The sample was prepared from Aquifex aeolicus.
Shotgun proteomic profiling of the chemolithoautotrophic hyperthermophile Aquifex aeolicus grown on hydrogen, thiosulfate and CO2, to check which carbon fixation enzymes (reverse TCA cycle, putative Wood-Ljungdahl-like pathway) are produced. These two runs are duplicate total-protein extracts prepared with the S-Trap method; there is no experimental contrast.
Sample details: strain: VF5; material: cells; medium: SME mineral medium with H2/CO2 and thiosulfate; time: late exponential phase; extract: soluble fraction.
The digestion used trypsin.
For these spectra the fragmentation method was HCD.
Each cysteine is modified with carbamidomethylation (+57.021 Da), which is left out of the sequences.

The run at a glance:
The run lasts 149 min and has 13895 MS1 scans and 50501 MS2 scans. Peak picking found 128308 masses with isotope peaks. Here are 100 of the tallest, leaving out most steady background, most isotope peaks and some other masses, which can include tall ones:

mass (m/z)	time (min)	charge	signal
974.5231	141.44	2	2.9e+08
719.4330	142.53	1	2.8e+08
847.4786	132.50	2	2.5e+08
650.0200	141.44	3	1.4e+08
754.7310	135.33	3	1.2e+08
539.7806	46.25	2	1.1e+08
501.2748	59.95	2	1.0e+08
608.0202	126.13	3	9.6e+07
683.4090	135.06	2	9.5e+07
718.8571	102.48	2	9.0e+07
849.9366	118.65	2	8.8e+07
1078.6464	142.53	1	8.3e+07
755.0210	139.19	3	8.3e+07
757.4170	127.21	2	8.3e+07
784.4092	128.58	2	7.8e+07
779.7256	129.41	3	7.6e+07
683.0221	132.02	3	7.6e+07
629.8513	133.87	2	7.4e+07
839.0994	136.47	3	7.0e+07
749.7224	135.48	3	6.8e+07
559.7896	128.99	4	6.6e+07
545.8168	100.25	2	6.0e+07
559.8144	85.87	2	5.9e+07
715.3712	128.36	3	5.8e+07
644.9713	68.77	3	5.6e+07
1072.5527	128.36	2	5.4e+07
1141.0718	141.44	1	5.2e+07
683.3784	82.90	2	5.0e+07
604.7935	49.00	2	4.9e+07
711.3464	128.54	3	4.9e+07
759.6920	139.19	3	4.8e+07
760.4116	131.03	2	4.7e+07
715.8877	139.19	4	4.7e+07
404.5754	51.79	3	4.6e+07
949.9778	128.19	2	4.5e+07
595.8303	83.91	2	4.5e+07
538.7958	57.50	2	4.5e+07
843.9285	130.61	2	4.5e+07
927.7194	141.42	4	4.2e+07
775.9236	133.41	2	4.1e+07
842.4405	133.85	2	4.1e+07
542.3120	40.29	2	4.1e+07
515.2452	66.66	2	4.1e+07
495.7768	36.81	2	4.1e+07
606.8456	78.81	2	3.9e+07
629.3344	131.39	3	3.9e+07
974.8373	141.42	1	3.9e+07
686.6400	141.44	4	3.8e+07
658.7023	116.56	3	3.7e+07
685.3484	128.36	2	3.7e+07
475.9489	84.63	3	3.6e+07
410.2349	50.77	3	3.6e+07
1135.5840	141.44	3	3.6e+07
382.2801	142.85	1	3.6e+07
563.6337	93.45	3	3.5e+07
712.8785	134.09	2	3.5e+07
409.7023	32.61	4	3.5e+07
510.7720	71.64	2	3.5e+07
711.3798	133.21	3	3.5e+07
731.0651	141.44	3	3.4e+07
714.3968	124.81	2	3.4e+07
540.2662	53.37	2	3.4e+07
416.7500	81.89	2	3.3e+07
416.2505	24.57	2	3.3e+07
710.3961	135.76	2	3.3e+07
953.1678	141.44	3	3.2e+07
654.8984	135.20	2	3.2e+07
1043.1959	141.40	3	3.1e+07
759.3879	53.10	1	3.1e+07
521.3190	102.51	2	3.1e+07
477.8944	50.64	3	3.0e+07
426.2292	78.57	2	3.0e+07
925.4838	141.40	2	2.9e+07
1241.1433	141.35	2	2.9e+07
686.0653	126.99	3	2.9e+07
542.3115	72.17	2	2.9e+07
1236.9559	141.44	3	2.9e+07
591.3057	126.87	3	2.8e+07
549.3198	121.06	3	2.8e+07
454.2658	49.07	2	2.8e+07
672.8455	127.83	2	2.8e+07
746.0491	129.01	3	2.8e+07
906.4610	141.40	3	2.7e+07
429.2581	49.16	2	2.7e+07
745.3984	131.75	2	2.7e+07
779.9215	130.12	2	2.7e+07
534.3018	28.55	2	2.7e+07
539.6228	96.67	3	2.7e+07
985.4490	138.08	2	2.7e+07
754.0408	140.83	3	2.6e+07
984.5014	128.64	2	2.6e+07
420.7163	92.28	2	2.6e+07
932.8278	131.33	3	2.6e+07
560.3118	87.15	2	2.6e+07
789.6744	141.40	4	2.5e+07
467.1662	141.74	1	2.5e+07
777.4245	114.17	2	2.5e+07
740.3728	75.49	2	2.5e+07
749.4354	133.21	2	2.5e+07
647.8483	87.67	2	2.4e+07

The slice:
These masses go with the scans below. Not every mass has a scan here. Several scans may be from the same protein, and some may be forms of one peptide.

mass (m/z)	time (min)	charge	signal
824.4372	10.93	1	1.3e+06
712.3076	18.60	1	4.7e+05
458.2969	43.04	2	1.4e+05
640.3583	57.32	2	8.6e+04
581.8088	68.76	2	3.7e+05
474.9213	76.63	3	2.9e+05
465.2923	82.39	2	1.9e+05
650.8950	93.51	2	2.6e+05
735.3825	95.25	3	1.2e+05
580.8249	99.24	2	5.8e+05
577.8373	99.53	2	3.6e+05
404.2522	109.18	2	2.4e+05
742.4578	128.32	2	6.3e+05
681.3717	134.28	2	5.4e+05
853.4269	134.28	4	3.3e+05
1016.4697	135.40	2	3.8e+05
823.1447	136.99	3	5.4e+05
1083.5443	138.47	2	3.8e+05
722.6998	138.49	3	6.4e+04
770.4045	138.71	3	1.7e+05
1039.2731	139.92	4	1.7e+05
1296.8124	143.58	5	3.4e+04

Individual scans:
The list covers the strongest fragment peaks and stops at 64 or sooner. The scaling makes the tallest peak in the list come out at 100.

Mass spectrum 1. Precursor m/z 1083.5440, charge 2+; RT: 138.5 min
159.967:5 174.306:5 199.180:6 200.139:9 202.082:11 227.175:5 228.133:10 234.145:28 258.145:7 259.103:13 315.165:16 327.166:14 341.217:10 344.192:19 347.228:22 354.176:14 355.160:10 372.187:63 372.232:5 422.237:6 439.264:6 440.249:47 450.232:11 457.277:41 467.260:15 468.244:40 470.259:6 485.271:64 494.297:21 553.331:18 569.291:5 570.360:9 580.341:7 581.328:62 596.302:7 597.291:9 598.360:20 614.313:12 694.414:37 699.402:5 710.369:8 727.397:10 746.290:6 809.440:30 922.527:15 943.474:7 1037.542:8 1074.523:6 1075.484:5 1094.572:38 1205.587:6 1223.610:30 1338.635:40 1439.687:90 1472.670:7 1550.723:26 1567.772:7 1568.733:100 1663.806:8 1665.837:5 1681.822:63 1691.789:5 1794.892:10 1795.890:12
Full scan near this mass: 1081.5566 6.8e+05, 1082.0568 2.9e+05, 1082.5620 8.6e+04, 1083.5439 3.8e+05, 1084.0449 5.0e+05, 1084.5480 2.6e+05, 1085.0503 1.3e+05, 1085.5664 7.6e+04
Candidates:
1) IGSNLLETDEGDIDLSFLSK (99%)
Interpreted peaks:
199.180	LL-CO internal
200.139	NL-CO internal
202.082	SN internal
227.175	LL internal
228.133	NL internal
234.145	y(2)
258.145	b(3)
259.103	GSN internal
315.165	SNL internal
341.217	NLL internal
344.192	a(4)
347.228	y(3)
354.176	b(4)-H2O
355.160	b(4)-NH3
372.187	b(4)
457.277	a(5)
467.260	b(5)-H2O
468.244	b(5)-NH3
470.259	NLLE internal
485.271	b(5)
494.297	y(4)
570.360	a(6)
580.341	b(6)-H2O
581.328	y(5)
598.360	b(6)
694.414	y(6)
699.402	a(7)
710.369	b(7)-NH3
727.397	b(7)
809.440	y(7)
922.527	y(8)
943.474	b(9)
1037.542	y(9)
1094.572	y(10)
1223.610	y(11)
1338.635	y(12)
1439.687	y(13)
1472.670	b(14)
1550.723	y(14)-H2O
1568.733	y(14)
1663.806	y(15)-H2O
1681.822	y(15)
1794.892	y(16)
1795.890	y(16) iso1

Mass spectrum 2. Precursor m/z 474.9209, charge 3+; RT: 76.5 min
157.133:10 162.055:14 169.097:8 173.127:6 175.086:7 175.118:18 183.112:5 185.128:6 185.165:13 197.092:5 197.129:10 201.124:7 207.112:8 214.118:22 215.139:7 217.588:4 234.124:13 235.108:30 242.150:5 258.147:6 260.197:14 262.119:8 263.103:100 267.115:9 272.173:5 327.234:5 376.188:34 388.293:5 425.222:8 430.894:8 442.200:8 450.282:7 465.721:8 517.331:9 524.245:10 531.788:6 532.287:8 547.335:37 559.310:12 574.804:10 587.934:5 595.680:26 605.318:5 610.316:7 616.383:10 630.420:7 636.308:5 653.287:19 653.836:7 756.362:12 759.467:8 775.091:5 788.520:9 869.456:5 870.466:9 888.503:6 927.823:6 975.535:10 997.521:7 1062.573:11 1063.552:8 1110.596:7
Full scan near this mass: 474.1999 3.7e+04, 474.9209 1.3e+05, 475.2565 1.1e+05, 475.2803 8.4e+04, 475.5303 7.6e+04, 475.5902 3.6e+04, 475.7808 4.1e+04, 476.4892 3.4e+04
Candidates:
1) VNFSSEEIEKIK (99%)
Interpreted peaks:
197.092	b(2)-NH3
214.118	b(2)
260.197	y(2)
388.293	y(3)
517.331	y(4)
531.788	y(9) 2+
532.287	y(9) 2+ iso1
605.318	y(10) 2+
630.420	y(5)
653.836	y(11)-NH3 2+
759.467	y(6)
888.503	y(7)
975.535	y(8)
1062.573	y(9)

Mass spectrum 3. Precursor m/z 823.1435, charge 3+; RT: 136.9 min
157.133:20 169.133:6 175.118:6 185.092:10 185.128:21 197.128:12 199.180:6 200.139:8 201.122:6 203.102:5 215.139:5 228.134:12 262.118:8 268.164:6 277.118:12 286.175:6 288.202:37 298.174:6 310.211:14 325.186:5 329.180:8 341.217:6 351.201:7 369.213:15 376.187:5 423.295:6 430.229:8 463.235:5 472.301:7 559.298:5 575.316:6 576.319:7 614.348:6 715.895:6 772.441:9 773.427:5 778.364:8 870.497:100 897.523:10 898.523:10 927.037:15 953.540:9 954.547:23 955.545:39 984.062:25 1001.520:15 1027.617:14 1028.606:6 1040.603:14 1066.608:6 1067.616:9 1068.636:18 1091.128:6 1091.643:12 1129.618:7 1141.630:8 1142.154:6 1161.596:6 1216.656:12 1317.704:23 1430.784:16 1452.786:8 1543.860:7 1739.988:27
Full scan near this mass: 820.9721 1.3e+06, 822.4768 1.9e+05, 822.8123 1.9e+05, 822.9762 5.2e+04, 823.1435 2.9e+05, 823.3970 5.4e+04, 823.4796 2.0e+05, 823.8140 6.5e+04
Candidates:
1) LATTLNIPVIITSKEENILDLR as its M+1 isotope (99%)
Interpreted peaks:
157.133	a(2)
169.133	PV-CO internal
175.118	y(1)
185.092	TT-H2O internal
185.128	b(2)
197.128	PV internal
200.139	LN-CO internal
203.102	TT internal
215.139	TL internal
228.134	LN internal
268.164	b(3)-H2O
286.175	b(3)
288.202	y(2)
310.211	IPV internal
325.186	NIP internal
329.180	TLN internal
341.217	LNI internal
369.213	b(4)-H2O
423.295	IPVI internal
430.229	TTLN internal
614.348	b(6)
715.895	y(12) 2+
772.441	y(13) 2+
870.497	y(15) 2+
927.037	y(16) 2+
984.062	y(17) 2+
1001.520	y(8)
1040.603	y(18) 2+
1091.128	y(19) 2+
1129.618	y(9)
1216.656	y(10)
1317.704	y(11)
1430.784	y(12)
1543.860	y(13)
1739.988	y(15)

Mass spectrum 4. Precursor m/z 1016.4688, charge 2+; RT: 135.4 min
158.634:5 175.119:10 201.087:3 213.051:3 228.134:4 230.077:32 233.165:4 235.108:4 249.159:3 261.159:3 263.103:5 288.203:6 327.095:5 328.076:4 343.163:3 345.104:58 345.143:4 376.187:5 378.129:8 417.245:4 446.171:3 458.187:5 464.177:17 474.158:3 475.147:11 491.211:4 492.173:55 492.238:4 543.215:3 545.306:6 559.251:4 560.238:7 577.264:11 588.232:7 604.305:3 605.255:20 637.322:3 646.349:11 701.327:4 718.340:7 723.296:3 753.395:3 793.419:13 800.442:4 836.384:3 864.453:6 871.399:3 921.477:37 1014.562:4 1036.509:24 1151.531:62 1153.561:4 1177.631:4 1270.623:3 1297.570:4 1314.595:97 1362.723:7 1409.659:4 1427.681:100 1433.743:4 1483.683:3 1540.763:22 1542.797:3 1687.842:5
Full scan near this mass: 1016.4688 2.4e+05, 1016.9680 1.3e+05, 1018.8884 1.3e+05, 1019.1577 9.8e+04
Candidates:
1) NDDFILYDDGAFTQELR (99%)
Interpreted peaks:
175.119	y(1)
213.051	b(2)-NH3
230.077	b(2)
233.165	FI-CO internal
235.108	DF-CO internal
261.159	FI internal
263.103	DF internal
288.203	y(2)
327.095	b(3)-H2O
328.076	b(3)-NH3
345.104	b(3)
376.187	DFI internal
378.129	DDF internal
417.245	y(3)
464.177	a(4)
474.158	b(4)-H2O
475.147	b(4)-NH3
491.211	DDFI internal
492.173	b(4)
545.306	y(4)
577.264	a(5)
588.232	b(5)-NH3
605.255	b(5)
646.349	y(5)
718.340	b(6)
793.419	y(6)
864.453	y(7)
921.477	y(8)
1036.509	y(9)
1151.531	y(10)
1297.570	y(11)-NH3
1314.595	y(11)
1409.659	y(12)-H2O
1427.681	y(12)
1540.763	y(13)
1687.842	y(14)

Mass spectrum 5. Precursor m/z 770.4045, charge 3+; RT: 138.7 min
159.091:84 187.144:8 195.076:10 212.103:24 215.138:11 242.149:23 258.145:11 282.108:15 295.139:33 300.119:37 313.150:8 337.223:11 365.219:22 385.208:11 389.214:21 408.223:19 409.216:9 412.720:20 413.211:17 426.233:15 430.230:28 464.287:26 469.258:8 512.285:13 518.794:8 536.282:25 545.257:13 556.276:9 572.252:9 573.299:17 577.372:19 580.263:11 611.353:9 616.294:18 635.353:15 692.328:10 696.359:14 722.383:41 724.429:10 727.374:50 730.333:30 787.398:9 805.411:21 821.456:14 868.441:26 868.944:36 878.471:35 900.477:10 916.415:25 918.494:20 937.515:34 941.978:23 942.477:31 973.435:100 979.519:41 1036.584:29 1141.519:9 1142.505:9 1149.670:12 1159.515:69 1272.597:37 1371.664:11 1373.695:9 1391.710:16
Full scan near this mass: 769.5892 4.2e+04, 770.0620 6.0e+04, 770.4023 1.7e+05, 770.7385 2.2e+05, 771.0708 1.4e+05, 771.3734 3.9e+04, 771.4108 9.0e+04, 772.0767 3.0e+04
Candidates:
1) IQFTSDLLPSDITGVSVFNQK (99%)
Interpreted peaks:
242.149	b(2)
258.145	y(2)-NH3
282.108	PSD-H2O internal
300.119	PSD internal
389.214	b(3)
536.282	y(4)
635.353	y(5)
692.328	b(6)
696.359	y(13) 2+
722.383	y(6)
787.398	b(7)-H2O
805.411	b(7)
821.456	y(7)
878.471	y(8)
900.477	b(8)-H2O
918.494	b(8)
979.519	y(9)
1373.695	y(13)-H2O
1391.710	y(13)

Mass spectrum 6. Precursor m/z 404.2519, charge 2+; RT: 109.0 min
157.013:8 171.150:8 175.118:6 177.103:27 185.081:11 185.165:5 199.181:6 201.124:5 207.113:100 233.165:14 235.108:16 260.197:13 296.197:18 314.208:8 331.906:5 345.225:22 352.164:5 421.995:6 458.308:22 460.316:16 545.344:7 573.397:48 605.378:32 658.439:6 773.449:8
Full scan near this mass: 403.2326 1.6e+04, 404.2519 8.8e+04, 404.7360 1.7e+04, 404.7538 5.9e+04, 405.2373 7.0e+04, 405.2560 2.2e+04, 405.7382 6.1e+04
Candidates:
1) SFLSLIK (60%)
Interpreted peaks:
201.124	LS internal
207.113	a(2)
235.108	b(2)
260.197	y(2)
296.197	LSL-H2O internal
314.208	LSL internal
460.316	y(4)
573.397	y(5)
Probably mixed in: GFFIIGR/2 at m/z 405.23, with y(1) 175.118, y(3) 345.225, b(3) 352.164, y(4) 458.308, y(5) 605.378

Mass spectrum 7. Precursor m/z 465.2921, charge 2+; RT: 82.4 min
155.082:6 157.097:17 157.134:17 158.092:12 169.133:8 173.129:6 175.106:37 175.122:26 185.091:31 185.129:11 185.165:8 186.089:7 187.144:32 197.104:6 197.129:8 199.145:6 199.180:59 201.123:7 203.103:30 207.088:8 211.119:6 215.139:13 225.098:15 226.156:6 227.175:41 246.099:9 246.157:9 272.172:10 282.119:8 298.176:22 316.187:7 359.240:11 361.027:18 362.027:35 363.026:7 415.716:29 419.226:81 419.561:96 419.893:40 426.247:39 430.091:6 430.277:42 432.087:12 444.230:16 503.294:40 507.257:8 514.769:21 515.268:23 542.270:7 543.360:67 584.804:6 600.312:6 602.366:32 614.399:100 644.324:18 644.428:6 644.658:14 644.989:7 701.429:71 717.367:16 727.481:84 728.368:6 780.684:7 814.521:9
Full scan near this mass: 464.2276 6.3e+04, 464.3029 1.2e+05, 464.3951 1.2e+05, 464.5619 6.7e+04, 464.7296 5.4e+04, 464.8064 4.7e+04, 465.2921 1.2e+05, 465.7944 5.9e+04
Candidates:
1) TTLALALAR (99%)
Interpreted peaks:
158.092	y(1)-NH3
175.106	a(2)
175.122	y(1)
185.091	b(2)-H2O
203.103	b(2)
246.157	y(2)
298.176	b(3)-H2O
316.187	b(3)
359.240	y(3)
430.277	y(4)
543.360	y(5)
614.399	y(6)
727.481	y(7)

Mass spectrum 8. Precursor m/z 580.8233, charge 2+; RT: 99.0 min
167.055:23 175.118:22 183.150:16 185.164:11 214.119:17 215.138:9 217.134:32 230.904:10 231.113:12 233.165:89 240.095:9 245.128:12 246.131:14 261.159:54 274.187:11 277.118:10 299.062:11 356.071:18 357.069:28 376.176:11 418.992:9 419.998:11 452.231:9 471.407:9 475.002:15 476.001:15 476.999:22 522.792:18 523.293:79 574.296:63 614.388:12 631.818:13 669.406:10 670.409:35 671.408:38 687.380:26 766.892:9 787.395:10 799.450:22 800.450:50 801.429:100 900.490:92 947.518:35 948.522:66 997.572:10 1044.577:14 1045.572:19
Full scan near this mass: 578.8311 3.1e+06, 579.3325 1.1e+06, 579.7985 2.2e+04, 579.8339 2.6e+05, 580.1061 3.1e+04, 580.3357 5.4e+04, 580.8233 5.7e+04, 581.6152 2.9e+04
Candidates:
1) FIVNIGNEVR (99%)
Interpreted peaks:
175.118	y(1)
233.165	a(2)
261.159	b(2)
274.187	y(2)
574.296	y(5)
687.380	y(6)
801.429	y(7)
900.490	y(8)

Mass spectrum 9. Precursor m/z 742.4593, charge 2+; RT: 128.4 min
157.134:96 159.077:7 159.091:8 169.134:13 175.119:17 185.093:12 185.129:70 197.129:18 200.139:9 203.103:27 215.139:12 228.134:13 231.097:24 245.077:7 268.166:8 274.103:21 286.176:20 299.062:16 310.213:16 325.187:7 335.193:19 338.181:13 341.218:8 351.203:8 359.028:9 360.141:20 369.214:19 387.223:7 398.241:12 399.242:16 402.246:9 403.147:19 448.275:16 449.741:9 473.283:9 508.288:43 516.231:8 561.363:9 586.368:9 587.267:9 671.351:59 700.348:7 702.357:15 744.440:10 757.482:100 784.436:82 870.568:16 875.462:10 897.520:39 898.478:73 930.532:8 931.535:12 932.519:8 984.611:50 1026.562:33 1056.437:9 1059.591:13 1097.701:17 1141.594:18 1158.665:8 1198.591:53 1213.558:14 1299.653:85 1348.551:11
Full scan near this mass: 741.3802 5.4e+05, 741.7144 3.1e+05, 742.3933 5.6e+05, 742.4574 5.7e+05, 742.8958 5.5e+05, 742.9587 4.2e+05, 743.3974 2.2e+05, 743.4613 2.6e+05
Candidates:
1) LATTLNIPVIITSK (99%)
Interpreted peaks:
157.134	a(2)
185.129	b(2)
268.166	b(3)-H2O
286.176	b(3)
310.213	IPV internal
325.187	NIP internal
335.193	y(3)
341.218	LNI internal
369.214	b(4)-H2O
387.223	b(4)
448.275	y(4)
561.363	y(5)
757.482	y(7)
870.568	y(8)
984.611	y(9)
1097.701	y(10)
Probably mixed in: AITGDEILYGIYR/2 at m/z 742.39, with y(1) 175.119, y(2) 338.181, y(4) 508.288, b(6) 587.267, y(5) 671.351, b(7) 700.348, y(6) 784.436, y(7) 897.520, y(8) 1026.562, y(9) 1141.594, y(11) 1299.653

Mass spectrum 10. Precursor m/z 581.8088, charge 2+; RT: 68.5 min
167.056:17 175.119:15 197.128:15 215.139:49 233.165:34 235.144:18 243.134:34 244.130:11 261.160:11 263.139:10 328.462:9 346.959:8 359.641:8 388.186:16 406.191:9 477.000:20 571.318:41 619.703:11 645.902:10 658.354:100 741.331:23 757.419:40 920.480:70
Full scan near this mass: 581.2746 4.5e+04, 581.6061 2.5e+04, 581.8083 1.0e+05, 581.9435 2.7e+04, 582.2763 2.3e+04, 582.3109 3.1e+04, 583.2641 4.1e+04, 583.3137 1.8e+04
Candidates:
1) EIYVSPEVAR (99%)
Interpreted peaks:
175.119	y(1)
215.139	a(2)
235.144	YV-CO internal
243.134	b(2)
263.139	YV internal
388.186	b(3)-H2O
406.191	b(3)
571.318	y(5)
658.354	y(6)
757.419	y(7)
920.480	y(8)

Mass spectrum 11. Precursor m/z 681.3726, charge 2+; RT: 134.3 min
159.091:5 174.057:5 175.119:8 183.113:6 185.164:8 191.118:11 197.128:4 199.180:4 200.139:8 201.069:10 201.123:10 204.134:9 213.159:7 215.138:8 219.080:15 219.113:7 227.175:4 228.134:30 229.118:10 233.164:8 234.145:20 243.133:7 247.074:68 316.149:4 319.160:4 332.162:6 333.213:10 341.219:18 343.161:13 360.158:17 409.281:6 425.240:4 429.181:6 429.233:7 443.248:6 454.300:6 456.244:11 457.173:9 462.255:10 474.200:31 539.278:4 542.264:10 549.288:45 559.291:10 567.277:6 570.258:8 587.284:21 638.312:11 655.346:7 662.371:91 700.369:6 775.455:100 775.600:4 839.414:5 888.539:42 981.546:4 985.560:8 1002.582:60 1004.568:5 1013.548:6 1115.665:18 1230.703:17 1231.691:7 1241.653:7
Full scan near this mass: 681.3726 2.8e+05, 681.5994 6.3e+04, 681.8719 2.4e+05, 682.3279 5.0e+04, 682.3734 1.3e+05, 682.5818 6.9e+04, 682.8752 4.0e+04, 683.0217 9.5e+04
Candidates:
1) MDINLIISEVSK (99%)
Interpreted peaks:
183.113	IS-H2O internal
199.180	LI-CO internal
200.139	IN-CO internal
201.123	IS internal
219.080	a(2)
227.175	LI internal
228.134	IN internal
229.118	DI internal
234.145	y(2)
247.074	b(2)
316.149	SEV internal
332.162	a(3)
333.213	y(3)
341.219	INL internal
343.161	DIN internal
360.158	b(3)
429.233	ISEV internal
443.248	IISE internal
454.300	INLI internal
456.244	DINL internal
457.173	b(4)-NH3
462.255	y(4)
474.200	b(4)
549.288	y(5)
559.291	a(5)
570.258	b(5)-NH3
587.284	b(5)
662.371	y(6)
700.369	b(6)
775.455	y(7)
888.539	y(8)
985.560	y(9)-NH3
1002.582	y(9)
1115.665	y(10)
1230.703	y(11)

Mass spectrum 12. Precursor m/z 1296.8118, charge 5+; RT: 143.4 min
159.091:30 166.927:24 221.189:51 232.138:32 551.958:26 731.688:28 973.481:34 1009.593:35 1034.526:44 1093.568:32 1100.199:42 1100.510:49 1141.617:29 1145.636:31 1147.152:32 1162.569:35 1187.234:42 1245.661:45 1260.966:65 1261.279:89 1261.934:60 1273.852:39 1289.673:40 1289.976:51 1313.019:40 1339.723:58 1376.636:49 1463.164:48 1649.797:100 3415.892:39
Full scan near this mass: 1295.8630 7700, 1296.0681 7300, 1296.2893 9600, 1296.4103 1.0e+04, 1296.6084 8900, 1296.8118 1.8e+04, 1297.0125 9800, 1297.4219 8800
Candidates: unassigned

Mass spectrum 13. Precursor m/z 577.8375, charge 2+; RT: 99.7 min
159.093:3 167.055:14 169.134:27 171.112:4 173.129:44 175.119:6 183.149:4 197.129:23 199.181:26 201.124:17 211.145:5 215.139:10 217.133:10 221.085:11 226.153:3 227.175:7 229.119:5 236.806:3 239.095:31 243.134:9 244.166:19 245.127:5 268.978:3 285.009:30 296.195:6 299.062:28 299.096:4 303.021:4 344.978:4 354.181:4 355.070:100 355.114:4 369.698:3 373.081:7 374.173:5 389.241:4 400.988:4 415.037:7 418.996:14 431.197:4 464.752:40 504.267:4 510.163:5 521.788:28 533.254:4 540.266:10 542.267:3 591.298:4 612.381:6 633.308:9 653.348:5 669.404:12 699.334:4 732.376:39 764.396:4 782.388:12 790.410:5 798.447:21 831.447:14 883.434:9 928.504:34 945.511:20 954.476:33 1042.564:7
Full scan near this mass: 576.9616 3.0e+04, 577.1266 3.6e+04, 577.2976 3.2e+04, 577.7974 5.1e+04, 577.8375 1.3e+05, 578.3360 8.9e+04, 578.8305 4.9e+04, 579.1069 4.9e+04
Candidates:
1) IIPVVEDIEK (99%)
Interpreted peaks:
199.181	a(2)
227.175	b(2)
296.195	PVV internal
389.241	y(3)
464.752	y(8) 2+
504.267	y(4)
540.266	PVVED internal
633.308	y(5)
653.348	PVVEDI internal
732.376	y(6)
831.447	y(7)
928.504	y(8)
Probably mixed in: IPFEGPIAGVR/2 at m/z 578.33, with y(1) 175.119, b(2) 211.145, y(6) 612.381, y(7) 669.404, y(8) 798.447, y(9) 945.511, y(10) 1042.564

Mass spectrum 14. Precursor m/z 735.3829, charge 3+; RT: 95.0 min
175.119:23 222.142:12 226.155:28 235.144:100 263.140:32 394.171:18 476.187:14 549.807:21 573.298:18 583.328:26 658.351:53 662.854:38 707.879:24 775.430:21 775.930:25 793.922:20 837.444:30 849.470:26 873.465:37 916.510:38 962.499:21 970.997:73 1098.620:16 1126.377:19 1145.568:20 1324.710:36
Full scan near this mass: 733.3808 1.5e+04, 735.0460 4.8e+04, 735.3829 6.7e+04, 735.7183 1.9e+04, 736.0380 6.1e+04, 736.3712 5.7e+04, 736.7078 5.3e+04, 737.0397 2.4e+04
Candidates: none found

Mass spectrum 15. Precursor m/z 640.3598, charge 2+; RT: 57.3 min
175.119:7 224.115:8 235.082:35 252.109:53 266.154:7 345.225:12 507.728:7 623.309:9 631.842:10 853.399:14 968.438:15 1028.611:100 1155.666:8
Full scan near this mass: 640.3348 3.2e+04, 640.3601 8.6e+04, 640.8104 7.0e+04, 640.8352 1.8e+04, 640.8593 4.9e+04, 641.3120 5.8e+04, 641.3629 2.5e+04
Candidates:
1) NHPSVILGVSTR (60%)
Interpreted peaks:
175.119	y(1)
224.115	a(2)
235.082	b(2)-NH3
252.109	b(2)
631.842	prec-NH3 2+
1028.611	y(10)

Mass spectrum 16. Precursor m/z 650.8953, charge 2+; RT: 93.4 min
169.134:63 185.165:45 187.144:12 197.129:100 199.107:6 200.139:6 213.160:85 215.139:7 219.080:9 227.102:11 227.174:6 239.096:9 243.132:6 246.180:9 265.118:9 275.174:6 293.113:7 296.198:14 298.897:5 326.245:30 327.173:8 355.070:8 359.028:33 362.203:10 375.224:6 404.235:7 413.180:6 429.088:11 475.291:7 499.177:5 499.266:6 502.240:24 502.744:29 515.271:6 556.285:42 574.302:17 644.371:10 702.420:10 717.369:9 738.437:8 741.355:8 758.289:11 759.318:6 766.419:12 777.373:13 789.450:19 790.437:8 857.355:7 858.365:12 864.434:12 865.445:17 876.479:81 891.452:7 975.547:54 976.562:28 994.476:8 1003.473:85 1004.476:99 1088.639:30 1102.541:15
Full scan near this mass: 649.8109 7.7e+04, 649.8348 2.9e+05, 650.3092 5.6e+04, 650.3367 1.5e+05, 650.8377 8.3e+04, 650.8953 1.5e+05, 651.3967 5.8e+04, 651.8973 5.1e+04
Candidates:
1) VLIVSSGAVLSGAK (99%)
Interpreted peaks:
185.165	a(2)
200.139	y(2)-H2O
213.160	b(2)
275.174	y(3)
326.245	b(3)
362.203	y(4)
475.291	y(5)
702.420	y(8)
789.450	y(9)
876.479	y(10)
975.547	y(11)
1088.639	y(12)
Probably mixed in: VPVPEWSEEVK/2 at m/z 649.83, with b(2) 197.129, y(2) 246.180, b(3) 296.198, y(3) 375.224, y(8) 1003.473, y(9) 1102.541

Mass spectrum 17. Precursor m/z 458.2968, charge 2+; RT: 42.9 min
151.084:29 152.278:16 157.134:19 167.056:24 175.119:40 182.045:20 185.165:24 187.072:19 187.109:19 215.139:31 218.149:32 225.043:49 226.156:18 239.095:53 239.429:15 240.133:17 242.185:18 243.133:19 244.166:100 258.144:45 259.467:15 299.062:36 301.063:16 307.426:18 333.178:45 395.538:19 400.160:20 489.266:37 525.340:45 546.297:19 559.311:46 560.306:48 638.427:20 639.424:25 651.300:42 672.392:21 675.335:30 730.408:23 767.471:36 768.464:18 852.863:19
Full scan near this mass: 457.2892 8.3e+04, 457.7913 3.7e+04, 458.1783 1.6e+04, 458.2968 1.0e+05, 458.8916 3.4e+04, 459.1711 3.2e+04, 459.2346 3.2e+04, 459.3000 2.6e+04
Candidates: none found

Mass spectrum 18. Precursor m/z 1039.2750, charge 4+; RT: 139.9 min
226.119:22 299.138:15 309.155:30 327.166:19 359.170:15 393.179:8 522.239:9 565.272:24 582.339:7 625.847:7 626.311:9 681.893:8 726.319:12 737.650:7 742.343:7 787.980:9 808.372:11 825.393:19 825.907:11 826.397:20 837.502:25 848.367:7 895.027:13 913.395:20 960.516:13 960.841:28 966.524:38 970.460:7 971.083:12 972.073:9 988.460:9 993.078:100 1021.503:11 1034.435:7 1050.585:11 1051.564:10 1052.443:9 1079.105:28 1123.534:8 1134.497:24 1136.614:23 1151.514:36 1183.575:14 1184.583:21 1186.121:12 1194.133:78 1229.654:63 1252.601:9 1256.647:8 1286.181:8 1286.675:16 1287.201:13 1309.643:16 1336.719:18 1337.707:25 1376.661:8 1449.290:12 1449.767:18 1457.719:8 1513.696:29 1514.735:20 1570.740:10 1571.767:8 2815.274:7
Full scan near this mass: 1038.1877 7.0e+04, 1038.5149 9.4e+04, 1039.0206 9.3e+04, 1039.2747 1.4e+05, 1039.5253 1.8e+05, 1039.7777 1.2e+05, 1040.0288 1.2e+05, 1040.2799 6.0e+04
Candidates: unassigned

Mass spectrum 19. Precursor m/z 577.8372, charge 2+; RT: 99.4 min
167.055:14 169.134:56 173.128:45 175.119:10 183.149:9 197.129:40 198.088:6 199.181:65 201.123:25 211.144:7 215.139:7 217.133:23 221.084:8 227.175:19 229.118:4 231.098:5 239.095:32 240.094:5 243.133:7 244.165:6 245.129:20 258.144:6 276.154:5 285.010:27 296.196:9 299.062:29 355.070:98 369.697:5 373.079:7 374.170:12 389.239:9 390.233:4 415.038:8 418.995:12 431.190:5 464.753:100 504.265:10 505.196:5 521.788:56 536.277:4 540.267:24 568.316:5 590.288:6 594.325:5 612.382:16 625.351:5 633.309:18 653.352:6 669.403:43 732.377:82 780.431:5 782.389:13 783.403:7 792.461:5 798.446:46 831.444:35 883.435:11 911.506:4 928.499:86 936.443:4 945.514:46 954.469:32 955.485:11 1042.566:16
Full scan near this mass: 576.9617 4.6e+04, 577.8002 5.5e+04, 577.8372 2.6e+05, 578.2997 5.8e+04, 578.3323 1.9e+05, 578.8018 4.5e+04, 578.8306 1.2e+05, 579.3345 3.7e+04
Same precursor as scan 13 and at about the same time. Recurring here: scan 13's b(2), y(3), y(4), y(5), y(6), y(7), y(8) and y(8) 2+.
Candidates:
1) IIPVVEDIEK (99%)
Interpreted peaks:
199.181	a(2)
227.175	b(2)
258.144	y(2)-H2O
276.154	y(2)
296.196	PVV internal
389.239	y(3)
464.753	y(8) 2+
504.265	y(4)
540.267	PVVED internal
633.309	y(5)
653.352	PVVEDI internal
732.377	y(6)
831.444	y(7)
928.499	y(8)
Probably mixed in: IPFEGPIAGVR/2 at m/z 578.33, with y(1) 175.119, b(2) 211.144, y(6) 612.382, y(7) 669.403, y(8) 798.446, y(9) 945.514, y(10) 1042.566

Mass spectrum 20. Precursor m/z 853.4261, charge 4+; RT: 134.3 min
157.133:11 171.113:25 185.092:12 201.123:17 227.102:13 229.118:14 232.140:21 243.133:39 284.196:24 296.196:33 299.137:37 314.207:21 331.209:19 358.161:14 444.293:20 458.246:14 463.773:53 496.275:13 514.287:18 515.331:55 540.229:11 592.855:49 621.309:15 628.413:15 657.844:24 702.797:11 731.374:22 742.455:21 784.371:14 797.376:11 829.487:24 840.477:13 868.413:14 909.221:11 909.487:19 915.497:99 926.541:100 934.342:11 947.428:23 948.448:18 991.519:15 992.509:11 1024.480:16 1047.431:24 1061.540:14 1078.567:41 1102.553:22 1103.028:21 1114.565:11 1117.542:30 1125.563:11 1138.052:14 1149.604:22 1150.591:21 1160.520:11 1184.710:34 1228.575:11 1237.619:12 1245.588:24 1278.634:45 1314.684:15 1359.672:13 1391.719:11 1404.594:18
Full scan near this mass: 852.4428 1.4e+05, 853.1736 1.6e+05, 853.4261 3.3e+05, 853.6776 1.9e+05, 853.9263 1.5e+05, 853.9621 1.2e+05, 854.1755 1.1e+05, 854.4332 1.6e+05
Candidates: unknown

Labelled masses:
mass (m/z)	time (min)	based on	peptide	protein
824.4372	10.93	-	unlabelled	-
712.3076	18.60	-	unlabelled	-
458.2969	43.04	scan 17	unlabelled	-
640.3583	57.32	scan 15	NHPSVILGVSTR (uncertain)	AAA+ ATPase domain-containing protein (O66604), if the peptide is right
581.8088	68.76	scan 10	EIYVSPEVAR	AAA+ ATPase domain-containing protein (O66604)
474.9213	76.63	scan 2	VNFSSEEIEKIK	proB
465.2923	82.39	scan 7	TTLALALAR	AAA+ ATPase domain-containing protein (O66604)
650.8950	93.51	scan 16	VLIVSSGAVLSGAK	proB
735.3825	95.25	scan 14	unlabelled	-
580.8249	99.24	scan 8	FIVNIGNEVR	AAA+ ATPase domain-containing protein (O66604)
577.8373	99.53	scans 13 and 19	IIPVVEDIEK	proB
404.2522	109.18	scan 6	SFLSLIK (uncertain)	CRISPR associated protein Cas6 C-terminal domain-containing protein (O66560), if the peptide is right
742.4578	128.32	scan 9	LATTLNIPVIITSK	proB
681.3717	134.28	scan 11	MDINLIISEVSK	AAA+ ATPase domain-containing protein (O66604)
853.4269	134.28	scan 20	unlabelled	-
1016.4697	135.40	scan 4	NDDFILYDDGAFTQELR	CRISPR associated protein Cas6 C-terminal domain-containing protein (O66560)
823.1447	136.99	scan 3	LATTLNIPVIITSKEENILDLR as its M+1 isotope	proB
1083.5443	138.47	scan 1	IGSNLLETDEGDIDLSFLSK	proB
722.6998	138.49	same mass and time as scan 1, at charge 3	IGSNLLETDEGDIDLSFLSK	proB
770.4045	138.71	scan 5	IQFTSDLLPSDITGVSVFNQK	AAA+ ATPase domain-containing protein (O66604)
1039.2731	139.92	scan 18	unlabelled	-
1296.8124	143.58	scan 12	unlabelled	-

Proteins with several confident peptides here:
- Scans 1, 2, 3, 9, 13, 16 and 19: 6 peptides of Glutamate 5-kinase (proB, O67209). These scans cover residues 7-26, 41-54, 179-188, 214-235 and 317-328 of its 356 residues.
- Scans 5, 7, 8, 10 and 11: 5 peptides of AAA+ ATPase domain-containing protein (aq_240, O66604). These scans cover residues 1-12, 45-53, 62-82 and 209-228 of its 300 residues. Scan 15 may belong here too.